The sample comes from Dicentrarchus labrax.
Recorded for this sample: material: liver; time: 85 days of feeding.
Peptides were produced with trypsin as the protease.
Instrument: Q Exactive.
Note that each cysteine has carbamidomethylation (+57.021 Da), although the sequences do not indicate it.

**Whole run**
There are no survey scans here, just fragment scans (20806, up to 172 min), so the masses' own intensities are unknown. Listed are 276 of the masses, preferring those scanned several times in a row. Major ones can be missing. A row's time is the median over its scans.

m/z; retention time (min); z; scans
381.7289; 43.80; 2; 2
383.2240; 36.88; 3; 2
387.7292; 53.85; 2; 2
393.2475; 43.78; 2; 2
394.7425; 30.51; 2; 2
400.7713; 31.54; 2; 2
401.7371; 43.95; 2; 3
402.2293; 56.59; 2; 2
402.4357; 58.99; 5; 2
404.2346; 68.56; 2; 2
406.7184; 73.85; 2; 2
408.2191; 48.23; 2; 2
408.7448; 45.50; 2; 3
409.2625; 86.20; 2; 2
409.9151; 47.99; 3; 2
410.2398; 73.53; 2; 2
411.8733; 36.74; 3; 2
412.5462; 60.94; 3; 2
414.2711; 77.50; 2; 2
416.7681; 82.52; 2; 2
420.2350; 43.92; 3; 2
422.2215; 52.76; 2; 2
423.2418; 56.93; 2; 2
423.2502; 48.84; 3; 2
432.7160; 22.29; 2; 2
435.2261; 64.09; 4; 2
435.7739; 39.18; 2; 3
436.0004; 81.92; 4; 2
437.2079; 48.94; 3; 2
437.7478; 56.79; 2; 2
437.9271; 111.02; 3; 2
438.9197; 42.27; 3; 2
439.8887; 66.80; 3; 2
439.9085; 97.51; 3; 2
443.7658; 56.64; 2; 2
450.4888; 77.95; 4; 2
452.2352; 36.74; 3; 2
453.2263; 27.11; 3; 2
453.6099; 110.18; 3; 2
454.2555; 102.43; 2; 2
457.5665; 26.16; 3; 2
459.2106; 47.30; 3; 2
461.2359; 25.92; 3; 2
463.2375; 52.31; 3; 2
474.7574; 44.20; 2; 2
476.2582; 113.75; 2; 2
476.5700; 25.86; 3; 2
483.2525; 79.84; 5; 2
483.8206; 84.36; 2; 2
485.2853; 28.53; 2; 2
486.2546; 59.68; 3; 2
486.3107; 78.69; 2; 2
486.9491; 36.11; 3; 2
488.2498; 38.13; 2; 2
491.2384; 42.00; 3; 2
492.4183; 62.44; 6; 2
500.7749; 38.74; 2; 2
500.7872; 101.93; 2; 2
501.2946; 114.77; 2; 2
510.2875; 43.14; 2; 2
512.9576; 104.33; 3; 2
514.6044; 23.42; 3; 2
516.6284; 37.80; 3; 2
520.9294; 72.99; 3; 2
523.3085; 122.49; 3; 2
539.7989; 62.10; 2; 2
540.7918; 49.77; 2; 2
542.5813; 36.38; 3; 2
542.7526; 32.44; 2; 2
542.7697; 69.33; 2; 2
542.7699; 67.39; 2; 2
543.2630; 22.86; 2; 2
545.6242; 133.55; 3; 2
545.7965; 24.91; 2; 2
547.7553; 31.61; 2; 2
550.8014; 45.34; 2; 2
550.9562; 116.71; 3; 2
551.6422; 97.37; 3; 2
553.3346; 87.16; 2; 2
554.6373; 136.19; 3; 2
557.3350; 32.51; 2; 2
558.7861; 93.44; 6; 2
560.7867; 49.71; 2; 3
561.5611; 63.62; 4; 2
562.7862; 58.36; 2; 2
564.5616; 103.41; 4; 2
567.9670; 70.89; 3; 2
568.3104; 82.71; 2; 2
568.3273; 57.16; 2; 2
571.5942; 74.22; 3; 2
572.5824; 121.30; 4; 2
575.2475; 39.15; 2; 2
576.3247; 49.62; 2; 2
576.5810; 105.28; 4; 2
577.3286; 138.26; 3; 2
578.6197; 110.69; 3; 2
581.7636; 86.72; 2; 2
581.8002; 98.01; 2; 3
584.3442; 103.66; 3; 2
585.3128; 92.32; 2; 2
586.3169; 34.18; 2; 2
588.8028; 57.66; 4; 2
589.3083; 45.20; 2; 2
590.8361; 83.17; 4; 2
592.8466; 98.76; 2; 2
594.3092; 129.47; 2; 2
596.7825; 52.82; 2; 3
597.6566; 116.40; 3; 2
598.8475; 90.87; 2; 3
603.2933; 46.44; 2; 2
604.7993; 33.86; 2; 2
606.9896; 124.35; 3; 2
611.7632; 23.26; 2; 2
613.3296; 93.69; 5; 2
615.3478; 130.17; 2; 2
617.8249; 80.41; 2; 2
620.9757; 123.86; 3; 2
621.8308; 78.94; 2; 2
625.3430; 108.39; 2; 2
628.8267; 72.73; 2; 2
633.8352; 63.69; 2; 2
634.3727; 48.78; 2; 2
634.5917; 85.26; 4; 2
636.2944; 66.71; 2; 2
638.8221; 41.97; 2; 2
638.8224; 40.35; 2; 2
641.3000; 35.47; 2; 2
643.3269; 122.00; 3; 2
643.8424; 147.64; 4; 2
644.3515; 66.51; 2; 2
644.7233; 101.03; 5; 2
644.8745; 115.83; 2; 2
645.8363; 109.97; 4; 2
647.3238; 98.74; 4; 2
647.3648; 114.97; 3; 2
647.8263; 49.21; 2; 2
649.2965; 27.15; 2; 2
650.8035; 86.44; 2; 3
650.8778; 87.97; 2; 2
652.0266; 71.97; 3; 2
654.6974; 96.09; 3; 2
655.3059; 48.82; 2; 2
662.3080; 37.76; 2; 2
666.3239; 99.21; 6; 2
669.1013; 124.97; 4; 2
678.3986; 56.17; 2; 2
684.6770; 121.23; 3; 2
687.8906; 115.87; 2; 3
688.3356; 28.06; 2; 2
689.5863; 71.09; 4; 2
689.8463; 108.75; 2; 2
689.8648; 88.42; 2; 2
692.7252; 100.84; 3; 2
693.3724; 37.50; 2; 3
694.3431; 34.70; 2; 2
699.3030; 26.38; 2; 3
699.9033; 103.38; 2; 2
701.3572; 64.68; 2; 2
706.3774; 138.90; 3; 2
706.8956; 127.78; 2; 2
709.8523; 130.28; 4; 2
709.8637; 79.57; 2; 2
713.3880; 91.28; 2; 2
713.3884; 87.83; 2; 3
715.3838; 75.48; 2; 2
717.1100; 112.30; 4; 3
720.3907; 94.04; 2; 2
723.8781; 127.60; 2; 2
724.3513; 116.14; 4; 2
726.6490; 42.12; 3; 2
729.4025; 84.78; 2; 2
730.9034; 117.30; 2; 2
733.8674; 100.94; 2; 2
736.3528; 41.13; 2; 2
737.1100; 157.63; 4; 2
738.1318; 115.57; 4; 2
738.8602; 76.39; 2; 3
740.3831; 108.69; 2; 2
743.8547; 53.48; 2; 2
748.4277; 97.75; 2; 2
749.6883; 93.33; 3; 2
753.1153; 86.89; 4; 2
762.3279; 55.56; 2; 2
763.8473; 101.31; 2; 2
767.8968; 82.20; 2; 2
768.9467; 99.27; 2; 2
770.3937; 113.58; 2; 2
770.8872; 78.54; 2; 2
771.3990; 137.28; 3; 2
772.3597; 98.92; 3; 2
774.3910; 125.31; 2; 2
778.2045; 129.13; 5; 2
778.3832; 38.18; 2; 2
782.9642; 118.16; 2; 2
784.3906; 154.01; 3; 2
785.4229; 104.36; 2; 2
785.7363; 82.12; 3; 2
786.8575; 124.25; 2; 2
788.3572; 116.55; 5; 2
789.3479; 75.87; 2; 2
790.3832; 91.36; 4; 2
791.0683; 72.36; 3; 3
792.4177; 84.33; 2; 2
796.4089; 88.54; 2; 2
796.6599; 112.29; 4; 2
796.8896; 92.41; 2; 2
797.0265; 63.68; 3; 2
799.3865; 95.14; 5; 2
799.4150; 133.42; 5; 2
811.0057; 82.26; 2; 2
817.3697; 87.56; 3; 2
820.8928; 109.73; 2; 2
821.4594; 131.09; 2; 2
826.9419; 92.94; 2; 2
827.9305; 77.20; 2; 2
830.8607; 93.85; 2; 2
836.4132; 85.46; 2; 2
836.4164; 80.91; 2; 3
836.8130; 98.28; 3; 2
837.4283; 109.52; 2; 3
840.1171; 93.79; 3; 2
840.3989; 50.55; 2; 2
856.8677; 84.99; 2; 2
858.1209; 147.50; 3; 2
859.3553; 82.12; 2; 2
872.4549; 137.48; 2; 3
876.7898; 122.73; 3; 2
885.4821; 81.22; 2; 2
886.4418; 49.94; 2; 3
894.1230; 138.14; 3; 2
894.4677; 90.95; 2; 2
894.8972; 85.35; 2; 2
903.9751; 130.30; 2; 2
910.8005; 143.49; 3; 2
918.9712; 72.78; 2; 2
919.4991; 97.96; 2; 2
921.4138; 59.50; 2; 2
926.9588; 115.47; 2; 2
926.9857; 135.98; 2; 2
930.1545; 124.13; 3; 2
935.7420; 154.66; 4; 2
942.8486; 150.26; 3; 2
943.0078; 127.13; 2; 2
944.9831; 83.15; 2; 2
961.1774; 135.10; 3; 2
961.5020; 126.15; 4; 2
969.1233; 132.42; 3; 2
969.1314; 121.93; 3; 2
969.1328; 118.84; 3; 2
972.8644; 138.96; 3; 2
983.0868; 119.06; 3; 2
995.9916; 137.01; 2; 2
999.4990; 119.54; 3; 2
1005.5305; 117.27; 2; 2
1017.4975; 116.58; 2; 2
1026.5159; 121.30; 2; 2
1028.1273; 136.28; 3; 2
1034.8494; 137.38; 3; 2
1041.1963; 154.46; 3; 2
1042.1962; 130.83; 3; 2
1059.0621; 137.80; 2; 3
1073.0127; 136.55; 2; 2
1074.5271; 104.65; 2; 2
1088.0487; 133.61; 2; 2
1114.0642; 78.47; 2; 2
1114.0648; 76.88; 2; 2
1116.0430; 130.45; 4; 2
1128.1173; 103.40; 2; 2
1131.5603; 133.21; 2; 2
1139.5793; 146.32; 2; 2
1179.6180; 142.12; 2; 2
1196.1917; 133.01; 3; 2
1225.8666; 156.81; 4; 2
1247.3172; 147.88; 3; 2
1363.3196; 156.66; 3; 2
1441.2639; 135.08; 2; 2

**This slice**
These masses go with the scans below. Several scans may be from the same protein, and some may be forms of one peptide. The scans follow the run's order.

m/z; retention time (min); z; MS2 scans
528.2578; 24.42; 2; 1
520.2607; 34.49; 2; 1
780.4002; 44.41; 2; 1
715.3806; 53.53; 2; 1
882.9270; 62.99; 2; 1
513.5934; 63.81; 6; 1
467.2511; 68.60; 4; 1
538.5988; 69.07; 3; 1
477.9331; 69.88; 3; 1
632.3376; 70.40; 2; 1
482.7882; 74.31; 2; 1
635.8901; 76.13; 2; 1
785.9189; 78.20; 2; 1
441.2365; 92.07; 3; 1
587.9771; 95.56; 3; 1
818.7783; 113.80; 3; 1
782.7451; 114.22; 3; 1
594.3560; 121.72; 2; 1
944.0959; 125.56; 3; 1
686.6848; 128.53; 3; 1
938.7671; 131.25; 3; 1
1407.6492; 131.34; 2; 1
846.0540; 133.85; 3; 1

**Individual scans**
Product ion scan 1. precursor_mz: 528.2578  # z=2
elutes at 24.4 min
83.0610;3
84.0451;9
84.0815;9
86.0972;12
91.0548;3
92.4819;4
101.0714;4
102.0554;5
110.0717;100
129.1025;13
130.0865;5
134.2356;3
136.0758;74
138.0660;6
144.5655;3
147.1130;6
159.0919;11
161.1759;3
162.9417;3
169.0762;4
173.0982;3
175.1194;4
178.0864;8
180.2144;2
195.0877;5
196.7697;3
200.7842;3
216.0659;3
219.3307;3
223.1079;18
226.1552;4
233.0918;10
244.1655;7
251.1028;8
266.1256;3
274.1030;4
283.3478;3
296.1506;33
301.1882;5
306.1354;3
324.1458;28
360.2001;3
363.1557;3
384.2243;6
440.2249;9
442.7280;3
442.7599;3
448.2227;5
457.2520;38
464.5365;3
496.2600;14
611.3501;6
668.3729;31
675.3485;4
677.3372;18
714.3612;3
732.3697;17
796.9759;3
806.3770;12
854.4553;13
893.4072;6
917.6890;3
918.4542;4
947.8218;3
Rank 1: HWGGGIM(ox)GPK
ID confidence: 0.99
Other contenders: n/a
Source protein: 60S ribosomal protein L7a (A0A8C4D8M6)
Explained peaks:
- 84.0815: immonium K-NH3
- 86.0972: immonium L/I
- 110.0717: immonium H
- 129.1025: y1-H2O
- 130.0865: y1-NH3
- 147.1130: y1
- 159.0919: immonium W
- 226.1552: y2-H2O
- 244.1655: y2
- 296.1506: a2
- 301.1882: y3
- 306.1354: b2-H2O
- 324.1458: b2
- 363.1557: b3-H2O
- 384.2243: y4-CH4SO
- 448.2227: y4
- 496.2600: precursor-CH4SO²⁺
- 611.3501: y7-CH4SO
- 668.3729: y8-CH4SO
- 675.3485: y7
- 732.3697: y8
- 854.4553: y9-CH4SO
- 918.4542: y9
Looks chimeric with: YSEGYPGQR, charge 2, m/z 528.74; its peaks: y1 175.1194, b2 251.1028, y3 360.2001, y4 457.2520, y6 677.3372, y7 806.3770, y8 893.4072

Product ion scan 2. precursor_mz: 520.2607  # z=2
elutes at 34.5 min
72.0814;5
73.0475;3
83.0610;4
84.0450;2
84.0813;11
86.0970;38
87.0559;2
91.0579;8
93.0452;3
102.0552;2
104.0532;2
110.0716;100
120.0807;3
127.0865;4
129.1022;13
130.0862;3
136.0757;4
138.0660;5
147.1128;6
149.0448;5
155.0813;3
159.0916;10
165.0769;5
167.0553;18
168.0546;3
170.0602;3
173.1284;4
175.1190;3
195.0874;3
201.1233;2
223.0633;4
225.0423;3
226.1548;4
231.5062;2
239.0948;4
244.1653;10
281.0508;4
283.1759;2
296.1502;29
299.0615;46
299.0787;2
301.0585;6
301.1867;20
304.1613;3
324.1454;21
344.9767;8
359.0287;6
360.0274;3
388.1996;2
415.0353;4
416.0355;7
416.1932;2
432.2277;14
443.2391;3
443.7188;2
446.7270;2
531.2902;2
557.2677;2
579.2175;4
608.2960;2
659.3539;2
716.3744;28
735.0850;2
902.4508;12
Relative to scan 1, the neutral mass is about 15.99 Da lighter. Recurring here: that scan's b2, y1, y2 and y3. Shifted by that mass: that scan's y4 to 432.2277, y7 to 659.3539, y8 to 716.3744, y9 to 902.4508.
Rank 1: HWGGGIMGPK
ID confidence: 0.99
Other contenders: n/a
Source protein: 60S ribosomal protein L7a (A0A8C4D8M6)
Explained peaks:
- 84.0813: immonium K-NH3
- 86.0970: immonium L/I
- 104.0532: immonium M
- 110.0716: immonium H
- 127.0865: int GP-CO
- 129.1022: y1-H2O
- 130.0862: y1-NH3
- 147.1128: y1
- 155.0813: int GP
- 159.0916: immonium W
- 226.1548: y2-H2O
- 244.1653: y2
- 283.1759: y3-H2O
- 296.1502: a2
- 301.1867: y3
- 324.1454: b2
- 432.2277: y4
- 608.2960: b6
- 659.3539: y7
- 716.3744: y8
- 902.4508: y9

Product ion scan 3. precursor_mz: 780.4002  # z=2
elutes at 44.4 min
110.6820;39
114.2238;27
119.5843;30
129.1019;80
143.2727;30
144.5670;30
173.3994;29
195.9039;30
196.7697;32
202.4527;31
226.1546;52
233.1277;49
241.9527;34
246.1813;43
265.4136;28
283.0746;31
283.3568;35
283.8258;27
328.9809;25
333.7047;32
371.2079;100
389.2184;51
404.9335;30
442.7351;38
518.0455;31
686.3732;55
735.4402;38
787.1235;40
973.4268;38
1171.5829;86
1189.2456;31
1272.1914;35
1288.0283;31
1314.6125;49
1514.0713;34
Rank 1: KPYPEDENLVEVK
ID confidence: 0.90
Other contenders: n/a
Source protein: Aminopeptidase (npepps, A0A8C4HLJ7)
Explained peaks:
- 129.1019: y1-H2O
- 226.1546: b2
- 246.1813: y2
- 371.2079: b3-H2O
- 389.2184: b3
- 973.4268: b8
- 1171.5829: y10
- 1314.6125: b11

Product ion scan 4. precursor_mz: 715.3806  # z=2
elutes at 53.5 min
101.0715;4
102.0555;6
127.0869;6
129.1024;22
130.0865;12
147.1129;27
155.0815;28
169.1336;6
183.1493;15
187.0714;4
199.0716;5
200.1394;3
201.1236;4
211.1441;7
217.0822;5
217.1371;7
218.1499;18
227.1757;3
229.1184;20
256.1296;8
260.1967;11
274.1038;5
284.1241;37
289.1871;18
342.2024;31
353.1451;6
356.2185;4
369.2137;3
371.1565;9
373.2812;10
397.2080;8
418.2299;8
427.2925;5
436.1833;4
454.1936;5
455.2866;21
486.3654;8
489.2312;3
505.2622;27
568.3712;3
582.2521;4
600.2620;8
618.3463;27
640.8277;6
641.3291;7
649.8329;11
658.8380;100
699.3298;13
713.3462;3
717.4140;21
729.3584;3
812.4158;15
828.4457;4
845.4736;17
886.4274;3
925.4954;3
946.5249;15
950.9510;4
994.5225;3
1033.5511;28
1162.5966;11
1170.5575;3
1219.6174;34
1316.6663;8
Rank 1: IPGESTQVLSEAAK
ID confidence: 0.99
Other contenders: n/a
Source protein: omega-amidase (A0A8P4GG50)
Explained peaks:
- 101.0715: immonium Q
- 102.0555: immonium E
- 127.0869: int PG-CO
- 129.1024: y1-H2O
- 130.0865: y1-NH3
- 147.1129: y1
- 155.0815: int PG
- 183.1493: a2
- 187.0714: int GE
- 199.0716: int ES-H2O
- 200.1394: y2-H2O
- 201.1236: y2-NH3
- 211.1441: b2
- 217.0822: int ES
- 218.1499: y2
- 274.1038: int GES
- 284.1241: int PGE
- 289.1871: y3
- 369.2137: a4
- 371.1565: int PGES
- 397.2080: b4
- 418.2299: y4
- 505.2622: y5
- 600.2620: int PGESTQ
- 618.3463: y6
- 649.8329: y13-H2O²⁺
- 658.8380: y13²⁺
- 713.3462: b7
- 717.4140: y7
- 812.4158: b8
- 828.4457: y8-NH3
- 845.4736: y8
- 925.4954: b9
- 946.5249: y9
- 994.5225: b10-H2O
- 1033.5511: y10
- 1162.5966: y11
- 1219.6174: y12
- 1316.6663: y13

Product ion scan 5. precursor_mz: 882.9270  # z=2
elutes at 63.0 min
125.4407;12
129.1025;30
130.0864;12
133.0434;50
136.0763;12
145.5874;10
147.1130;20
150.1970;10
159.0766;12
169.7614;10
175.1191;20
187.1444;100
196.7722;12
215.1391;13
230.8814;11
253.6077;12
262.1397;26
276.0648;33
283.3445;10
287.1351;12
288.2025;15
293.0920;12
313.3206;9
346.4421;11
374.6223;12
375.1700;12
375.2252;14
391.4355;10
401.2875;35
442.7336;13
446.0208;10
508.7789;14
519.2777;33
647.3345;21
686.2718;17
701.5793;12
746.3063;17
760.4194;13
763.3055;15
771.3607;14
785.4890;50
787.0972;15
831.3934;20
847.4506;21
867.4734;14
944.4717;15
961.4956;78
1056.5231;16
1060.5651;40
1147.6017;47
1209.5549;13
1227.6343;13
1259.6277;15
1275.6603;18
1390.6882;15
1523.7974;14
Rank 1: TICDQSVNSLQGSIDK
ID confidence: 0.99
Other contenders: n/a
Source protein: Complement C3 (LOC127354389, A0A8C4HN87)
Explained peaks:
- 129.1025: y1-H2O
- 130.0864: y1-NH3
- 133.0434: immonium C(cam)
- 147.1130: y1
- 187.1444: a2
- 215.1391: b2
- 262.1397: y2
- 276.0648: int CD
- 375.1700: b3
- 375.2252: y3
- 519.2777: y5
- 647.3345: y6
- 760.4194: y7
- 847.4506: y8
- 944.4717: y9-NH3
- 961.4956: y9
- 1060.5651: y10
- 1147.6017: y11
- 1275.6603: y12
- 1390.6882: y13

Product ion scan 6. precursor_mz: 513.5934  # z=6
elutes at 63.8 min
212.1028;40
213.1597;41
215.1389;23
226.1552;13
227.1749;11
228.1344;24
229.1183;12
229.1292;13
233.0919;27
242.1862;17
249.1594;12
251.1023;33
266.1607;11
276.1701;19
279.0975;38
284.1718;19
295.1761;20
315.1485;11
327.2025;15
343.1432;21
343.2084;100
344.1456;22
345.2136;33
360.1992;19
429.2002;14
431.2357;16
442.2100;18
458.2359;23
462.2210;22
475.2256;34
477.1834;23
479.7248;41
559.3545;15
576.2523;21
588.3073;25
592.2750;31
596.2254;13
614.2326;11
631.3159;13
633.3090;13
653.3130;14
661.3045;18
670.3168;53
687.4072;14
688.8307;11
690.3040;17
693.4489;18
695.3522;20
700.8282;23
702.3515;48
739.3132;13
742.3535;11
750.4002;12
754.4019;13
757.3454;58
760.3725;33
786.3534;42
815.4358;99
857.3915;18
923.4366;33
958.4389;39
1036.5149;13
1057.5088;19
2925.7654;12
Rank 1: ALSDHHVYLEGTLLKPNMVTAGHSCPTK
ID confidence: 0.90
Other contenders: n/a
Source protein: Fructose-bisphosphate aldolase (A0A8C4F577)
Explained peaks:
- 327.2025: y3-H2O
- 343.1432: int PNM
- 345.2136: y3
- 429.2002: y8²⁺
- 442.2100: int PNMV
- 462.2210: b8²⁺
- 477.1834: int SDHH
- 479.7248: y9²⁺
- 592.2750: y5
- 633.3090: a6
- 653.3130: b12-H2O²⁺
- 661.3045: b6
- 760.3725: b7
- 786.3534: y7
- 857.3915: y8
- 923.4366: b8
- 958.4389: y9
- 1036.5149: b9
- 1057.5088: y10

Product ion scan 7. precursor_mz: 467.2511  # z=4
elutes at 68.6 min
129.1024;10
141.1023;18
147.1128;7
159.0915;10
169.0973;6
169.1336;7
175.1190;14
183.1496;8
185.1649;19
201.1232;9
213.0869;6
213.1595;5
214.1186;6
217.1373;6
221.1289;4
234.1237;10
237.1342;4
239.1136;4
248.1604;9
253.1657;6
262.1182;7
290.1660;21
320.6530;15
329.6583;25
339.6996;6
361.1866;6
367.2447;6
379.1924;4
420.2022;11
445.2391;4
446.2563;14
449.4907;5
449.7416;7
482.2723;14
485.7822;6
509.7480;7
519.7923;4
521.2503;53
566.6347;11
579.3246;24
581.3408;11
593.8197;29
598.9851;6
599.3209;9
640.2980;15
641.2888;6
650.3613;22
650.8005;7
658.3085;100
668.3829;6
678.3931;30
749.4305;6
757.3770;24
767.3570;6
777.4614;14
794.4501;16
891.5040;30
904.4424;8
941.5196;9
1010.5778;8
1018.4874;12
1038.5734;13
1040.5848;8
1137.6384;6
Rank 1: APIRPDVVNFVHTNMR
ID confidence: 0.99
Other contenders: n/a
Source protein: Ribosomal protein L4 (rpl4, A0A8C4DWV1)
Explained peaks:
- 141.1023: a2
- 169.0973: b2
- 175.1190: y1
- 213.0869: int PD
- 214.1186: int VN
- 234.1237: int NF-CO
- 237.1342: int VH
- 239.1136: int HT
- 262.1182: int NF
- 320.6530: y5-H2O²⁺
- 329.6583: y5²⁺
- 361.1866: int VNF
- 367.2447: int PIR
- 379.1924: y6²⁺
- 420.2022: y3
- 449.4907: y15⁴⁺
- 449.7416: y15⁴⁺ M+1
- 482.2723: int IRPD
- 509.7480: y8²⁺
- 521.2503: y4
- 566.6347: y14³⁺
- 579.3246: int PIRPD
- 598.9851: y15³⁺
- 599.3209: y15³⁺ M+1
- 640.2980: y5-H2O
- 641.2888: y5-NH3
- 650.3613: b6
- 658.3085: y5
- 678.3931: int PIRPDV
- 749.4305: b7
- 757.3770: y6
- 904.4424: y7
- 1018.4874: y8

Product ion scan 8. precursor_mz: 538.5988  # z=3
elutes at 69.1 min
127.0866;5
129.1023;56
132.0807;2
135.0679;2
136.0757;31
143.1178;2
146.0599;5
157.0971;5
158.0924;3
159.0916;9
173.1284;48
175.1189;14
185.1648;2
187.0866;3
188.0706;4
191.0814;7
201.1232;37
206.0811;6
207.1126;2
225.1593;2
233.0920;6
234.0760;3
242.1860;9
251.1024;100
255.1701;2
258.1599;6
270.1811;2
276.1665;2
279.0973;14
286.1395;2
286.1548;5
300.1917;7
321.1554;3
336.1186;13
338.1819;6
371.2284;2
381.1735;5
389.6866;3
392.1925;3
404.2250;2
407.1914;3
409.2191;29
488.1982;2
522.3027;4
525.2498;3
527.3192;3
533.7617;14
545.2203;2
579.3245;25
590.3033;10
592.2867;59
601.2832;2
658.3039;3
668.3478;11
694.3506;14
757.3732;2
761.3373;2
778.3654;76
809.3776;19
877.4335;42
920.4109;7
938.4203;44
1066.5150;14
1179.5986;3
Rank 1: unassigned

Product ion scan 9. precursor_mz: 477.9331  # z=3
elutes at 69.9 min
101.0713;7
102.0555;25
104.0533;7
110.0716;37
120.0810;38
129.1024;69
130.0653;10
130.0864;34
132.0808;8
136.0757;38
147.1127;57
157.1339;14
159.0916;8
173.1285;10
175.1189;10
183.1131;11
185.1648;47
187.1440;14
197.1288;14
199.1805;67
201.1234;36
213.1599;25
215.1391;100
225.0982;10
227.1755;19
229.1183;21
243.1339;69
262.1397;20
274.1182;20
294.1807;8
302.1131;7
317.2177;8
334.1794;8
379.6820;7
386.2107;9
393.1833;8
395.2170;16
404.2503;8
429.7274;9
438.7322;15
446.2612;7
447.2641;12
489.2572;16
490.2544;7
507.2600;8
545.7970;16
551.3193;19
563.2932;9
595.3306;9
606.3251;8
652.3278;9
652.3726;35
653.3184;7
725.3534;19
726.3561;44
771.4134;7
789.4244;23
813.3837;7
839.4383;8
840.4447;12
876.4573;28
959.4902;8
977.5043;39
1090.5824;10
Rank 1: LEVLTSHTFSGLK
ID confidence: 0.99
Other contenders: n/a
Source protein: Insulin-like growth factor binding protein, acid labile subunit (A0A8C4ISS9)
Explained peaks:
- 102.0555: immonium E
- 110.0716: immonium H
- 120.0810: immonium F
- 129.1024: y1-H2O
- 130.0864: y1-NH3
- 147.1127: y1
- 185.1648: int VL-CO
- 201.1234: int EV-CO
- 213.1599: int VL
- 215.1391: a2
- 225.0982: int SH
- 229.1183: int EV
- 243.1339: b2
- 317.2177: y3
- 386.2107: y7-H2O²⁺
- 395.2170: y7²⁺
- 404.2503: y4
- 429.7274: y8-H2O²⁺
- 438.7322: y8²⁺
- 489.2572: y9²⁺
- 545.7970: y10²⁺
- 551.3193: y5
- 595.3306: y11²⁺
- 652.3726: y6
- 771.4134: y7-H2O
- 789.4244: y7
- 876.4573: y8
- 959.4902: y9-H2O
- 977.5043: y9
- 1090.5824: y10

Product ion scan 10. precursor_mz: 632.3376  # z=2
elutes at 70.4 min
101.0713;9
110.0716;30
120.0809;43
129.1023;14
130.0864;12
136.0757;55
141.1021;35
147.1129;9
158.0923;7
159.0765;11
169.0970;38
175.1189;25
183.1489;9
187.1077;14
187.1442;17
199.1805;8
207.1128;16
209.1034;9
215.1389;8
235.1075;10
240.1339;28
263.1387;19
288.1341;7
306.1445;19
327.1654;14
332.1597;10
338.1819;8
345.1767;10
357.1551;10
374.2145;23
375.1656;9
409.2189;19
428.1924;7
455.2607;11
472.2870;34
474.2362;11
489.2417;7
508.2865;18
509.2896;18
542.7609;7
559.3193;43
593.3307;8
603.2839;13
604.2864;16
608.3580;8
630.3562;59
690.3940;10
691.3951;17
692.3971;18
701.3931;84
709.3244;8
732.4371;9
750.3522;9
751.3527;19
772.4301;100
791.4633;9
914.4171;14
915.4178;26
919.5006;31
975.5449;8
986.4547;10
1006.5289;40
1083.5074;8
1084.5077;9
Rank 1: ASVSFAAASPLSR
ID confidence: 0.99
Other contenders: n/a
Source protein: Si:ch211-243g18.2 (si:ch211-243g18.2, A0A8C4I6J9)
Explained peaks:
- 120.0809: immonium F
- 158.0923: y1-NH3
- 159.0765: b2
- 169.0970: int SV-H2O
- 175.1189: y1
- 187.1077: int SV
- 207.1128: int SF-CO
- 235.1075: int SF
- 240.1339: b3-H2O
- 288.1341: int SFA-H2O
- 306.1445: int SFA
- 327.1654: b4-H2O
- 345.1767: b4
- 455.2607: y4-NH3
- 472.2870: y4
- 474.2362: b5-H2O
- 559.3193: y5
- 630.3562: y6
- 701.3931: y7
- 772.4301: y8
- 919.5006: y9
- 1006.5289: y10

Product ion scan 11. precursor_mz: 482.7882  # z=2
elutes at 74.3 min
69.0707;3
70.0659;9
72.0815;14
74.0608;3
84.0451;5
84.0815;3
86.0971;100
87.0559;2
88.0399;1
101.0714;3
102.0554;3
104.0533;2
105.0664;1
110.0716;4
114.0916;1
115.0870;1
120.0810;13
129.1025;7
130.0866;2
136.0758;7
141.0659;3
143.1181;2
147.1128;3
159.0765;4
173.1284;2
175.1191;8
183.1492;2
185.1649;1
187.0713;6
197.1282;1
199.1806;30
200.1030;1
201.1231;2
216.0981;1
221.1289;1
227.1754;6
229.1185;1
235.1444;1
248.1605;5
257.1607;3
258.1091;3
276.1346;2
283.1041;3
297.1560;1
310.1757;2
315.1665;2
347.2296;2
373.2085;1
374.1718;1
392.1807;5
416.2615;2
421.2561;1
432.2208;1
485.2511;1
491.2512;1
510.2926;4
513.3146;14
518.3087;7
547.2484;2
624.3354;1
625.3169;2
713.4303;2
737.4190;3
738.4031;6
Rank 1: IILDYVTK
ID confidence: 0.99
Other contenders: n/a
Source protein: S-acyl fatty acid synthase thioesterase, medium chain (olah, A0A8P4KIP6)
Explained peaks:
- 72.0815: immonium V
- 74.0608: immonium T
- 84.0815: immonium K-NH3
- 86.0971: immonium L/I
- 88.0399: immonium D
- 129.1025: y1-H2O
- 130.0866: y1-NH3
- 136.0758: immonium Y
- 147.1128: y1
- 173.1284: int VT-CO
- 199.1806: a2
- 201.1231: int VT
- 227.1754: b2
- 229.1185: int LD
- 248.1605: y2
- 347.2296: y3
- 392.1807: int LDY
- 491.2512: int LDYV
- 510.2926: y4
- 625.3169: y5
- 738.4031: y6

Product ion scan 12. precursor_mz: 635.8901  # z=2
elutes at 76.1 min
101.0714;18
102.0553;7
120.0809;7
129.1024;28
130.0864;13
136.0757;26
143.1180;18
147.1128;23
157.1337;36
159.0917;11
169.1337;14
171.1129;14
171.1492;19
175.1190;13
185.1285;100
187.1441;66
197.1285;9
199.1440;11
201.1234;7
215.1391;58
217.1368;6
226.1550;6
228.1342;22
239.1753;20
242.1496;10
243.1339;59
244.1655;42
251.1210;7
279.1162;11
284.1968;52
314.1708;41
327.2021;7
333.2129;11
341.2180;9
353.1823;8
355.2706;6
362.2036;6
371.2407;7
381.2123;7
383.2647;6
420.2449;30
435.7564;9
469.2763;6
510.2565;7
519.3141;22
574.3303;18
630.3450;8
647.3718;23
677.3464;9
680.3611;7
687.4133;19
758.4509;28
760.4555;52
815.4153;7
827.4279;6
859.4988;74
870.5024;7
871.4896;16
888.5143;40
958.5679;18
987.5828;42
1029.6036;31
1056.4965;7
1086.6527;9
Rank 1: LAVVQLQVSSVK
ID confidence: 0.99
Other contenders: n/a
Source protein: omega-amidase (A0A8P4GG50)
Explained peaks:
- 101.0714: immonium Q
- 129.1024: y1-H2O
- 130.0864: y1-NH3
- 147.1128: y1
- 157.1337: a2
- 185.1285: b2
- 284.1968: b3
- 327.2021: int VVQ
- 333.2129: y3
- 341.2180: int VQL
- 355.2706: a4
- 383.2647: b4
- 420.2449: y4
- 435.7564: y8-H2O²⁺
- 469.2763: int VQLQ
- 519.3141: y5
- 630.3450: y6-NH3
- 647.3718: y6
- 760.4555: y7
- 870.5024: y8-H2O
- 871.4896: y8-NH3
- 888.5143: y8
- 987.5828: y9
- 1086.6527: y10
Looks chimeric with: LEAVTAINTAIR, charge 2, m/z 636.37; its peaks: y1 175.1190, b2 243.1339, b3 314.1708, y5 574.3303, y6 687.4133, y7 758.4509, y8 859.4988, y9 958.5679, y10 1029.6036

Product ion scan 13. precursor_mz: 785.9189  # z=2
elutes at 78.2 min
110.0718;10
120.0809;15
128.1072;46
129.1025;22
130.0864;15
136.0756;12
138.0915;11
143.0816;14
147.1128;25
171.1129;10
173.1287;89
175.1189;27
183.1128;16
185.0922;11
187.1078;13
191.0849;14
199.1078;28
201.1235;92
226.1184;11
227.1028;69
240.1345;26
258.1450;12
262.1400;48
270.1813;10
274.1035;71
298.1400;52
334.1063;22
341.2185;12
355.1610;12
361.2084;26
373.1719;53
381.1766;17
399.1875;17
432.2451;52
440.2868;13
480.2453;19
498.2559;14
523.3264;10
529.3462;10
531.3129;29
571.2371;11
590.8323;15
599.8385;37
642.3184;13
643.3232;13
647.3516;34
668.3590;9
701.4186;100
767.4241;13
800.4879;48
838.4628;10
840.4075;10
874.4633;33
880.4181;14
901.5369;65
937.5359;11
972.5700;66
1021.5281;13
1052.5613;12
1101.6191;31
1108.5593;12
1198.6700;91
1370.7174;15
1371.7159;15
Rank 1: VTGDPEATVGLVAVDK
ID confidence: 0.99
Other contenders: n/a
Source protein: Complement C3 (LOC127354389, A0A8C4HN87)
Explained peaks:
- 129.1025: y1-H2O
- 130.0864: y1-NH3
- 147.1128: y1
- 171.1129: int GL
- 173.1287: a2
- 183.1128: b2-H2O
- 199.1078: int PE-CO
- 201.1235: b2
- 227.1028: int PE
- 240.1345: b3-H2O
- 258.1450: b3
- 262.1400: y2
- 270.1813: int VGL
- 274.1035: int TGD
- 298.1400: int PEA
- 341.2185: int GLVA
- 355.1610: b4-H2O
- 361.2084: y3
- 373.1719: b4
- 399.1875: int PEAT
- 432.2451: y4
- 498.2559: int PEATV
- 531.3129: y5
- 590.8323: y12-H2O²⁺
- 599.8385: y12²⁺
- 701.4186: y7
- 800.4879: y8
- 901.5369: y9
- 972.5700: y10
- 1101.6191: y11
- 1198.6700: y12
- 1370.7174: y14
- 1371.7159: y14 M+1

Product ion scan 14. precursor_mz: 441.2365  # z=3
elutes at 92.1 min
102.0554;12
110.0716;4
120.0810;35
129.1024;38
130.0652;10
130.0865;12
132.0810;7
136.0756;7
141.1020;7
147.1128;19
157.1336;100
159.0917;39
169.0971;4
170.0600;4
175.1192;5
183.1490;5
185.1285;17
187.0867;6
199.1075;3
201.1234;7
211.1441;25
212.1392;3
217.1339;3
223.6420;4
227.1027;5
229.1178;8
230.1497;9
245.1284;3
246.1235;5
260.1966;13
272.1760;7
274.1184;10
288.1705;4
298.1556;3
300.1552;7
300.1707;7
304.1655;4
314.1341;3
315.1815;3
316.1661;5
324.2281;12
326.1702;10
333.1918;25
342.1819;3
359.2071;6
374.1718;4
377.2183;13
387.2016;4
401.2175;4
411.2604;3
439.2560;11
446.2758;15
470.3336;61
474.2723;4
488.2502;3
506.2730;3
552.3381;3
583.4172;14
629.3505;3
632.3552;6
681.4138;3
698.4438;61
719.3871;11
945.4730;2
Rank 1: TKFPESWLWK
ID confidence: 0.99
Other contenders: n/a
Source protein: Complement C3 (LOC127354389, A0A8C4HN87)
Explained peaks:
- 102.0554: immonium E
- 120.0810: immonium F
- 129.1024: y1-H2O
- 130.0865: y1-NH3
- 147.1128: y1
- 159.0917: immonium W
- 212.1392: b2-H2O
- 223.6420: y3²⁺
- 230.1497: b2
- 314.1341: int PES
- 315.1815: y2-H2O
- 316.1661: y2-NH3
- 333.1918: y2
- 359.2071: b3-H2O
- 374.1718: int FPE
- 377.2183: b3
- 387.2016: int SWL
- 446.2758: y3
- 474.2723: b4
- 632.3552: y4
- 719.3871: y5

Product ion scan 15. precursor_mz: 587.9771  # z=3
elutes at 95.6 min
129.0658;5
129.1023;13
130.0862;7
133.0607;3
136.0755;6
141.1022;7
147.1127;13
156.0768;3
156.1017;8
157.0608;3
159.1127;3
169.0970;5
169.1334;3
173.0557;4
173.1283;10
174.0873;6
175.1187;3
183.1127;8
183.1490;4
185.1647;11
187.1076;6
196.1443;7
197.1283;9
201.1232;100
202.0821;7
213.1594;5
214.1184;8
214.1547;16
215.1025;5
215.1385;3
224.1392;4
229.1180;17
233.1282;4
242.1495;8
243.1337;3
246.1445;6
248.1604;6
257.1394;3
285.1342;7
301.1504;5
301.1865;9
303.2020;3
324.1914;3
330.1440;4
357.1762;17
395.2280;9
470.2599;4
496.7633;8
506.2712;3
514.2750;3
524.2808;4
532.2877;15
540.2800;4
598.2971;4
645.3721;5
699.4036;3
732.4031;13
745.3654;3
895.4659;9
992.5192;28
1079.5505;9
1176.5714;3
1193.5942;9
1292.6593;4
Rank 1: DIQIVNSPYSIHFTK
ID confidence: 0.99
Other contenders: n/a
Source protein: Complement C3 (LOC127354389, A0A8C4HN87)
Explained peaks:
- 129.1023: y1-H2O
- 130.0862: y1-NH3
- 136.0755: immonium Y
- 147.1127: y1
- 174.0873: int NS-CO
- 185.1647: int IV-CO
- 201.1232: a2
- 202.0821: int NS
- 213.1594: int IV
- 214.1184: int VN
- 214.1547: int IQ-CO
- 229.1180: b2
- 242.1495: int IQ
- 248.1604: y2
- 257.1394: int HF-CO
- 285.1342: int HF
- 301.1504: int VNS
- 357.1762: b3
- 395.2280: y3
- 470.2599: b4
- 496.7633: y8²⁺
- 514.2750: y4-H2O
- 532.2877: y4
- 540.2800: y9²⁺
- 598.2971: int PYSIH
- 645.3721: y5
- 732.4031: y6
- 745.3654: int PYSIHF
- 895.4659: y7
- 992.5192: y8
- 1079.5505: y9
- 1176.5714: y10-NH3
- 1193.5942: y10
- 1292.6593: y11

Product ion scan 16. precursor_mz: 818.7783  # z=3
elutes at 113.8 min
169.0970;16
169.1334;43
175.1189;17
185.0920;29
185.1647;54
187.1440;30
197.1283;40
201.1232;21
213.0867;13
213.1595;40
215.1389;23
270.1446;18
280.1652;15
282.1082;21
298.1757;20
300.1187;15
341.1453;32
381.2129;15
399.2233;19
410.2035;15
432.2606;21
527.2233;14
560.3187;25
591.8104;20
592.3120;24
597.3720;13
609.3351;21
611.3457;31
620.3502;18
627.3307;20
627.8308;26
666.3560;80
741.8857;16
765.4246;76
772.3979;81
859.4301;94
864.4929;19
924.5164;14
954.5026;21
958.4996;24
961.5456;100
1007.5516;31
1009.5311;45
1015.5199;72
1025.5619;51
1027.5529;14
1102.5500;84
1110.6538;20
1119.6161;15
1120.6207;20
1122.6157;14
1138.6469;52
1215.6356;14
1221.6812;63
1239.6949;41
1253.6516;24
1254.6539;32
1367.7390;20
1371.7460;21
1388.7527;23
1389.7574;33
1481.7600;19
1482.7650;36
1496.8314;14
Rank 1: VLLDRPETTITLSGVSPDQWVK
ID confidence: 0.99
Other contenders: n/a
Source protein: Aminopeptidase (npepps, A0A8C4HLJ7)
Explained peaks:
- 185.0920: int SP
- 185.1647: a2
- 187.1440: int TI-CO
- 197.1283: int TI-H2O
- 201.1232: int LS
- 213.0867: int PD
- 213.1595: b2
- 215.1389: int TI
- 282.1082: int SPD-H2O
- 300.1187: int SPD
- 341.1453: int PDQ
- 432.2606: y3
- 527.2233: int PDQW
- 560.3187: y4
- 597.3720: b5
- 611.3457: b11-H2O²⁺
- 620.3502: b11²⁺
- 772.3979: y6
- 859.4301: y7
- 924.5164: b8
- 958.4996: y8
- 1015.5199: y9
- 1025.5619: b9
- 1102.5500: y10
- 1110.6538: a10
- 1138.6469: b10
- 1215.6356: y11
- 1221.6812: b11-H2O
- 1239.6949: b11
- 1496.8314: b14
Looks chimeric with: KPIHLSYDIDAIDPSITPATGTPVVGGLTYR, charge 4, m/z 817.69; its peaks: y1 175.1189, y5 609.3351, y6 666.3560, y7 765.4246, y8 864.4929, b8 954.5026, y9 961.5456, y11 1119.6161, b11 1253.6516, y14 1388.7527, b13 1481.7600

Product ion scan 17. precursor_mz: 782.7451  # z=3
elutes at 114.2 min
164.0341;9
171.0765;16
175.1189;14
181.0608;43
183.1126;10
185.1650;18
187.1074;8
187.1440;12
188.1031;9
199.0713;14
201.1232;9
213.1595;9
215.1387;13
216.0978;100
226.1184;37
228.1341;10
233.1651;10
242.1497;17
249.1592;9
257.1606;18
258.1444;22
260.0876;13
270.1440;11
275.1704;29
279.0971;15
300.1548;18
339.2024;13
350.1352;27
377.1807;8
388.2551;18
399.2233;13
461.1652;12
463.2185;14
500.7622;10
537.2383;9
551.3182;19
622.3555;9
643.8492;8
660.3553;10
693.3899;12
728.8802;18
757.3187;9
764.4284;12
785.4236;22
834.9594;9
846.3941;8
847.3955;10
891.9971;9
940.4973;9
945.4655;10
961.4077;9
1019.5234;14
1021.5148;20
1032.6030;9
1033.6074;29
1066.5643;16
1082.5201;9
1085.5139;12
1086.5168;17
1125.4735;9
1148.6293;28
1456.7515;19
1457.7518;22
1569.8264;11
Rank 1: SQYDALVIGGGHN(deam)GLVAAAYLQK
ID confidence: 0.99
Other contenders: n/a
Source protein: Pyridine nucleotide-disulfide oxidoreductase domain-containing protein 2 (pyroxd2, A0A8C4GTB2)
Explained peaks:
- 188.1031: a2
- 199.0713: b2-NH3
- 216.0978: b2
- 228.1341: int IGG
- 242.1497: int VAA
- 257.1606: y2-H2O
- 258.1444: y2-NH3
- 275.1704: y2
- 300.1548: int DAL
- 350.1352: int YDA
- 377.1807: int AAAY
- 388.2551: y3
- 399.2233: int DALV
- 463.2185: int YDAL
- 551.3182: y4
- 622.3555: y5
- 693.3899: y6
- 728.8802: y15²⁺
- 764.4284: y7
- 785.4236: y16²⁺
- 834.9594: y17²⁺
- 1033.6074: y10
- 1148.6293: y11
- 1456.7515: y15
- 1457.7518: y15 M+1
- 1569.8264: y16

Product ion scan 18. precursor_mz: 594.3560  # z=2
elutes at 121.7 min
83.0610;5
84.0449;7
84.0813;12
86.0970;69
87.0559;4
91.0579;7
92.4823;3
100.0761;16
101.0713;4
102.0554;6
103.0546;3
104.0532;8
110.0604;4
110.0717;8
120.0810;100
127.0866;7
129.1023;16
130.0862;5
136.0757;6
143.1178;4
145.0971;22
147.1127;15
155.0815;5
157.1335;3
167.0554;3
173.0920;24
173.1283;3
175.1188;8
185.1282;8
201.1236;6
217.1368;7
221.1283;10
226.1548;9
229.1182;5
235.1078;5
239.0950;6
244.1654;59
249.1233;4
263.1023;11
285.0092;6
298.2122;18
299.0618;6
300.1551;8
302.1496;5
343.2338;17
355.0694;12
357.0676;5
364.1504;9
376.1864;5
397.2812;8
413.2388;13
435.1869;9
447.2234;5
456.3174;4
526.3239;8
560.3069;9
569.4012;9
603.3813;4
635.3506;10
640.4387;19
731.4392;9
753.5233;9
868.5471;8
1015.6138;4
Rank 1: ATFDIALIVPK
ID confidence: 0.99
Other contenders: n/a
Source protein: Aminopeptidase (npepps, A0A8C4HLJ7)
Explained peaks:
- 84.0813: immonium K-NH3
- 86.0970: immonium L/I
- 120.0810: immonium F
- 129.1023: y1-H2O
- 130.0862: y1-NH3
- 145.0971: a2
- 147.1127: y1
- 155.0815: b2-H2O
- 157.1335: int IA-CO
- 173.0920: b2
- 185.1282: int IA
- 201.1236: int DI-CO
- 221.1283: int TF-CO
- 226.1548: y2-H2O
- 229.1182: int DI
- 235.1078: int FD-CO
- 244.1654: y2
- 249.1233: int TF
- 263.1023: int FD
- 298.2122: int IAL
- 300.1551: int DIA
- 302.1496: b3-H2O
- 343.2338: y3
- 364.1504: int TFD
- 376.1864: int FDI
- 397.2812: int ALIV
- 413.2388: int DIAL
- 435.1869: b4
- 447.2234: int FDIA
- 456.3174: y4
- 569.4012: y5
- 640.4387: y6
- 753.5233: y7
- 868.5471: y8
- 1015.6138: y9

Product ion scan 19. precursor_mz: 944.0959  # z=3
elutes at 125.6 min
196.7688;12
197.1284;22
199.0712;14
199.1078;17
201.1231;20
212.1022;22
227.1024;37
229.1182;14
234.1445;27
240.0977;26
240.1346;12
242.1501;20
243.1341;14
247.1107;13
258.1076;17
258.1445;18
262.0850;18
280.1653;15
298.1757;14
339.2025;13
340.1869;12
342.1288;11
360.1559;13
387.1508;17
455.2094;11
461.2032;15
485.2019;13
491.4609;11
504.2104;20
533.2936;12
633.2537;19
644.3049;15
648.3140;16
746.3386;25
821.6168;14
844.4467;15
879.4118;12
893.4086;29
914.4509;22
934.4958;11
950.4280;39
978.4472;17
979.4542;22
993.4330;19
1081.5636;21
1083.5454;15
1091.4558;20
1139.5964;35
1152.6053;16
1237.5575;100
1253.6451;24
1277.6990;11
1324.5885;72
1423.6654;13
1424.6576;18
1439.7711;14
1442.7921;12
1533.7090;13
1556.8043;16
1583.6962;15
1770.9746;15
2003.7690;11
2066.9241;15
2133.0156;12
Rank 1: VM(ox)QEEIFGPVTCVSPFDTEDEAVSK
ID confidence: 0.99
Other contenders: n/a
Source protein: 2-aminomuconic semialdehyde dehydrogenase (aldh8a1, A0A8C4E694)
Explained peaks:
- 234.1445: y2
- 247.1107: b2
- 258.1445: y5-H2O²⁺
- 280.1653: int PVT-H2O
- 298.1757: int PVT
- 360.1559: int PFD
- 387.1508: int QEE
- 461.2032: int PFDT
- 504.2104: b4
- 533.2936: y5
- 633.2537: b5
- 644.3049: int PVTCVS
- 648.3140: y6
- 746.3386: b6
- 893.4086: b7
- 950.4280: b8
- 993.4330: y9
- 1237.5575: y11
- 1324.5885: y12
- 1423.6654: y13
- 1424.6576: y13 M+1
- 1583.6962: y14
- 2066.9241: y19-H2O

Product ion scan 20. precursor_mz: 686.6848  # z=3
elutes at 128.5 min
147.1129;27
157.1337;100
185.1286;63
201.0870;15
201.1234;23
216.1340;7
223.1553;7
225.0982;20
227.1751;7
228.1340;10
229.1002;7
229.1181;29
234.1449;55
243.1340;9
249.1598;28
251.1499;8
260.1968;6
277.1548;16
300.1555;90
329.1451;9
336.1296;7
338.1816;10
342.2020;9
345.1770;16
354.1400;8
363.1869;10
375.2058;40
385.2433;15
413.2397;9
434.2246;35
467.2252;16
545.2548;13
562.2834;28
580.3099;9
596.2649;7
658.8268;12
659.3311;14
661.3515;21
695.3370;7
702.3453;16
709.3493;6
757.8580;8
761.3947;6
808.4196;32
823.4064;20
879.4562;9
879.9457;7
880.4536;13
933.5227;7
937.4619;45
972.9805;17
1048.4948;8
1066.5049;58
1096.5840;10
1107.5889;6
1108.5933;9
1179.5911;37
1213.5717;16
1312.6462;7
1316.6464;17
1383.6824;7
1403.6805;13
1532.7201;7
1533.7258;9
Rank 1: LADLLESHLEEFVQAESK
ID confidence: 0.99
Other contenders: n/a
Source protein: 2-aminomuconic semialdehyde dehydrogenase (aldh8a1, A0A8C4E694)
Explained peaks:
- 147.1129: y1
- 157.1337: a2
- 185.1286: b2
- 201.0870: int AE
- 201.1234: int DL-CO
- 216.1340: y2-H2O
- 223.1553: int HL-CO
- 225.0982: int SH
- 227.1751: int LL
- 228.1340: int VQ
- 229.1181: int DL
- 234.1449: y2
- 243.1340: int LE
- 251.1499: int HL
- 300.1555: b3
- 329.1451: int QAE
- 336.1296: int ESH-H2O
- 338.1816: int SHL
- 342.2020: int DLL
- 345.1770: y3-H2O
- 354.1400: int ESH
- 363.1869: y3
- 375.2058: int FVQ
- 385.2433: a4
- 413.2397: b4
- 434.2246: y4
- 467.2252: int LESH
- 545.2548: y5-NH3
- 562.2834: y5
- 658.8268: y11²⁺
- 659.3311: y11²⁺ M+1
- 661.3515: y6
- 702.3453: y12²⁺
- 757.8580: y13-H2O²⁺
- 808.4196: y7
- 823.4064: y14²⁺
- 879.4562: b8
- 879.9457: y15²⁺
- 880.4536: y15²⁺ M+1
- 937.4619: y8
- 972.9805: y17²⁺
- 1048.4948: y9-H2O
- 1066.5049: y9
- 1179.5911: y10
- 1316.6464: y11
- 1403.6805: y12
- 1532.7201: y13
- 1533.7258: y13 M+1

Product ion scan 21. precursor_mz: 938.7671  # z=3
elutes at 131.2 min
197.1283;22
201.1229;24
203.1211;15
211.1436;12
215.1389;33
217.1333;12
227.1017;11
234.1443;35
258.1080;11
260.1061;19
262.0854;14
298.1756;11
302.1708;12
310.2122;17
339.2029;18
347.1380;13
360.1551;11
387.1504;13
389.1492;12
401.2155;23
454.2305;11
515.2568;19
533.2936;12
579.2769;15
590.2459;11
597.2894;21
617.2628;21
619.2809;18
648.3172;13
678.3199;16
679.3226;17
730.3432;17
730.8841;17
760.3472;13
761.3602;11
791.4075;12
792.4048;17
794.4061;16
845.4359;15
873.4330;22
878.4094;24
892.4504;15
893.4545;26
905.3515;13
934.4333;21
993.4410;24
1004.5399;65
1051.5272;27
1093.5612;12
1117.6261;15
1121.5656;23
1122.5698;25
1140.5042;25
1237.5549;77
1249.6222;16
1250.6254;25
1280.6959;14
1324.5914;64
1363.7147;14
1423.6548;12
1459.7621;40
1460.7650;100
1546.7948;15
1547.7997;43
Relative to scan 19, the neutral mass is about 15.99 Da lighter. The peaks in common include scan 19's y2, y5, y6, y9, y11, y12 and y13. Shifted by that mass: scan 19's b5 to 617.2628, b6 to 730.3432, b8 to 934.4333.
Rank 1: VMQEEIFGPVTCVSPFDTEDEAVSK
ID confidence: 0.99
Other contenders: n/a
Source protein: 2-aminomuconic semialdehyde dehydrogenase (aldh8a1, A0A8C4E694)
Explained peaks:
- 203.1211: a2
- 234.1443: y2
- 298.1756: int PVT
- 347.1380: int CVS
- 360.1551: int PFD
- 387.1504: int QEE
- 389.1492: int MQE
- 401.2155: int FGPV
- 533.2936: y5
- 590.2459: int PFDTE
- 617.2628: b5
- 619.2809: y11²⁺
- 648.3172: y6
- 730.3432: b6
- 878.4094: y8
- 934.4333: b8
- 993.4410: y9
- 1140.5042: y10
- 1237.5549: y11
- 1324.5914: y12
- 1423.6548: y13

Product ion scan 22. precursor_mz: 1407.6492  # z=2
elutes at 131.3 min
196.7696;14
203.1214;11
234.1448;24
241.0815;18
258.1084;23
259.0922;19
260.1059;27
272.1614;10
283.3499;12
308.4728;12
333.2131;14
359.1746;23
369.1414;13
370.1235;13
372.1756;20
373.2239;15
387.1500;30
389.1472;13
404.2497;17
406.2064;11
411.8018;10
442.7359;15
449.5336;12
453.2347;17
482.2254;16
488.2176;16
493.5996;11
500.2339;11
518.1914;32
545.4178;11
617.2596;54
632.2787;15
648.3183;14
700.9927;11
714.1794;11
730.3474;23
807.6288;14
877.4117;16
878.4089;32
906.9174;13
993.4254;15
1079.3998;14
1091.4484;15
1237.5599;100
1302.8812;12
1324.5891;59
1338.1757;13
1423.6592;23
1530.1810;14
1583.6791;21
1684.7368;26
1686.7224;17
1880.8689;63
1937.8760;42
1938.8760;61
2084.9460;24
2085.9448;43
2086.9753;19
The same neutral mass as scan 21, at another charge and at about the same time. Recurring here: scan 21's b5, b6, y2, y6, y8, y11, y12 and y13.
Rank 1: VMQEEIFGPVTCVSPFDTEDEAVSK
ID confidence: 0.99
Other contenders: n/a
Source protein: 2-aminomuconic semialdehyde dehydrogenase (aldh8a1, A0A8C4E694)
Explained peaks:
- 203.1214: a2
- 234.1448: y2
- 241.0815: int EE-H2O
- 258.1084: int QE
- 259.0922: int EE
- 260.1059: int MQ
- 333.2131: y3
- 359.1746: b3
- 369.1414: int QEE-H2O
- 372.1756: int EEI
- 387.1500: int QEE
- 389.1472: int MQE
- 404.2497: y4
- 488.2176: b4
- 500.2339: int QEEI
- 518.1914: int MQEE
- 617.2596: b5
- 648.3183: y6
- 730.3474: b6
- 877.4117: b7
- 878.4089: y8
- 1237.5599: y11
- 1324.5891: y12
- 1423.6592: y13
- 1583.6791: y14
- 1684.7368: y15
- 1880.8689: y17
- 1937.8760: y18
- 1938.8760: y18 M+1
- 2084.9460: y19
- 2085.9448: y19 M+1

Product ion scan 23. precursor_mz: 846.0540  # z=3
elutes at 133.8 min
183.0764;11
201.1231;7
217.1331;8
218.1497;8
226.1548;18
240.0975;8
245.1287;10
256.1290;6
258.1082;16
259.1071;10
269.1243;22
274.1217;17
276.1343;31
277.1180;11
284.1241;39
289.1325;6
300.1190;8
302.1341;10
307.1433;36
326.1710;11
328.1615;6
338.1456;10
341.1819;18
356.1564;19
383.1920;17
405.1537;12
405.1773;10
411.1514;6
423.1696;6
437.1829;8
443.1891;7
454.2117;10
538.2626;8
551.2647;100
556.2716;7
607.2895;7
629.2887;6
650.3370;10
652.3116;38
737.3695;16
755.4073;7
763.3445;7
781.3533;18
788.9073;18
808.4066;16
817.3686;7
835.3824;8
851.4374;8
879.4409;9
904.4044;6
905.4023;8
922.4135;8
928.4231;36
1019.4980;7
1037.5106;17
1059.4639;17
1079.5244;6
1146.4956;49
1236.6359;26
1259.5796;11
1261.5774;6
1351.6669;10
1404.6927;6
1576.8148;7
Rank 1: FQESETLSPGNSLSMFETPFCK
ID confidence: 0.99
Other contenders: n/a
Source protein: omega-amidase (A0A8P4GG50)
Explained peaks:
- 201.1231: int LS
- 217.1331: int PF-CO
- 240.0975: int QE-H2O
- 245.1287: int PF
- 258.1082: int QE
- 259.1071: b2-NH3
- 269.1243: int PGN
- 276.1343: b2
- 277.1180: int FE
- 289.1325: y2-H2O
- 307.1433: y2
- 356.1564: int SPGN
- 405.1773: b3
- 437.1829: y3-NH3
- 454.2117: y3
- 551.2647: y4
- 556.2716: int PGNSLS
- 652.3116: y5
- 763.3445: y6-H2O
- 781.3533: y6
- 817.3686: b7-H2O
- 835.3824: b7
- 904.4044: b8-H2O
- 922.4135: b8
- 928.4231: y7
- 1059.4639: y8
- 1146.4956: y9
- 1259.5796: y10

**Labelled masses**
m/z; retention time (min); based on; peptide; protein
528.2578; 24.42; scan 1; HWGGGIM(ox)GPK; 60S ribosomal protein L7a (A0A8C4D8M6)
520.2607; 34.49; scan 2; HWGGGIMGPK; 60S ribosomal protein L7a (A0A8C4D8M6)
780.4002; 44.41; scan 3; KPYPEDENLVEVK; npepps
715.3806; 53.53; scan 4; IPGESTQVLSEAAK; omega-amidase (A0A8P4GG50)
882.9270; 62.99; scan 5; TICDQSVNSLQGSIDK; Complement C3 (A0A8C4HN87)
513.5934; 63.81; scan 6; ALSDHHVYLEGTLLKPNMVTAGHSCPTK; Fructose-bisphosphate aldolase (A0A8C4F577)
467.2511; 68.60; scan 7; APIRPDVVNFVHTNMR; rpl4
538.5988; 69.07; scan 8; unlabelled; -
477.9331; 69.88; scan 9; LEVLTSHTFSGLK; Insulin-like growth factor binding protein, acid labile subunit (A0A8C4ISS9)
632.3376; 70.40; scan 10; ASVSFAAASPLSR; si:ch211-243g18.2
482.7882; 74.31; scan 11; IILDYVTK; olah
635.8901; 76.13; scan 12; LAVVQLQVSSVK; omega-amidase (A0A8P4GG50)
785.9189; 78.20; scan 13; VTGDPEATVGLVAVDK; Complement C3 (A0A8C4HN87)
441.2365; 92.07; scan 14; TKFPESWLWK; Complement C3 (A0A8C4HN87)
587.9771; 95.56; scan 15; DIQIVNSPYSIHFTK; Complement C3 (A0A8C4HN87)
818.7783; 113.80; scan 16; VLLDRPETTITLSGVSPDQWVK; npepps
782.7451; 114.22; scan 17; SQYDALVIGGGHN(deam)GLVAAAYLQK; pyroxd2
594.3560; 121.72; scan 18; ATFDIALIVPK; npepps
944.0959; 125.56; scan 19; VM(ox)QEEIFGPVTCVSPFDTEDEAVSK; aldh8a1
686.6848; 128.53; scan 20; LADLLESHLEEFVQAESK; aldh8a1
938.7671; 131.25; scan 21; VMQEEIFGPVTCVSPFDTEDEAVSK; aldh8a1
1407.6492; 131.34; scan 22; VMQEEIFGPVTCVSPFDTEDEAVSK; aldh8a1
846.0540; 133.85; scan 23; FQESETLSPGNSLSMFETPFCK; omega-amidase (A0A8P4GG50)

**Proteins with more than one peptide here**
- Scans 3, 16 and 18: 3 peptides of Aminopeptidase (npepps, A0A8C4HLJ7). These scans cover residues 200-210, 224-236 and 561-582 of its 919 residues.
- Scans 4, 12 and 23: 3 peptides of omega-amidase (A0A8P4GG50). These scans cover residues 23-34, 78-91 and 143-164 of its 296 residues.
- Scans 5, 13, 14 and 15: 4 peptides of Complement C3 (LOC127354389, A0A8C4HN87). These scans cover residues 346-360, 572-587, 748-757 and 1136-1151 of its 1641 residues.
- Scans 19, 20, 21 and 22: 2 peptides of 2-aminomuconic semialdehyde dehydrogenase (aldh8a1, A0A8C4E694). These scans cover residues 75-92 and 386-410 of its 486 residues.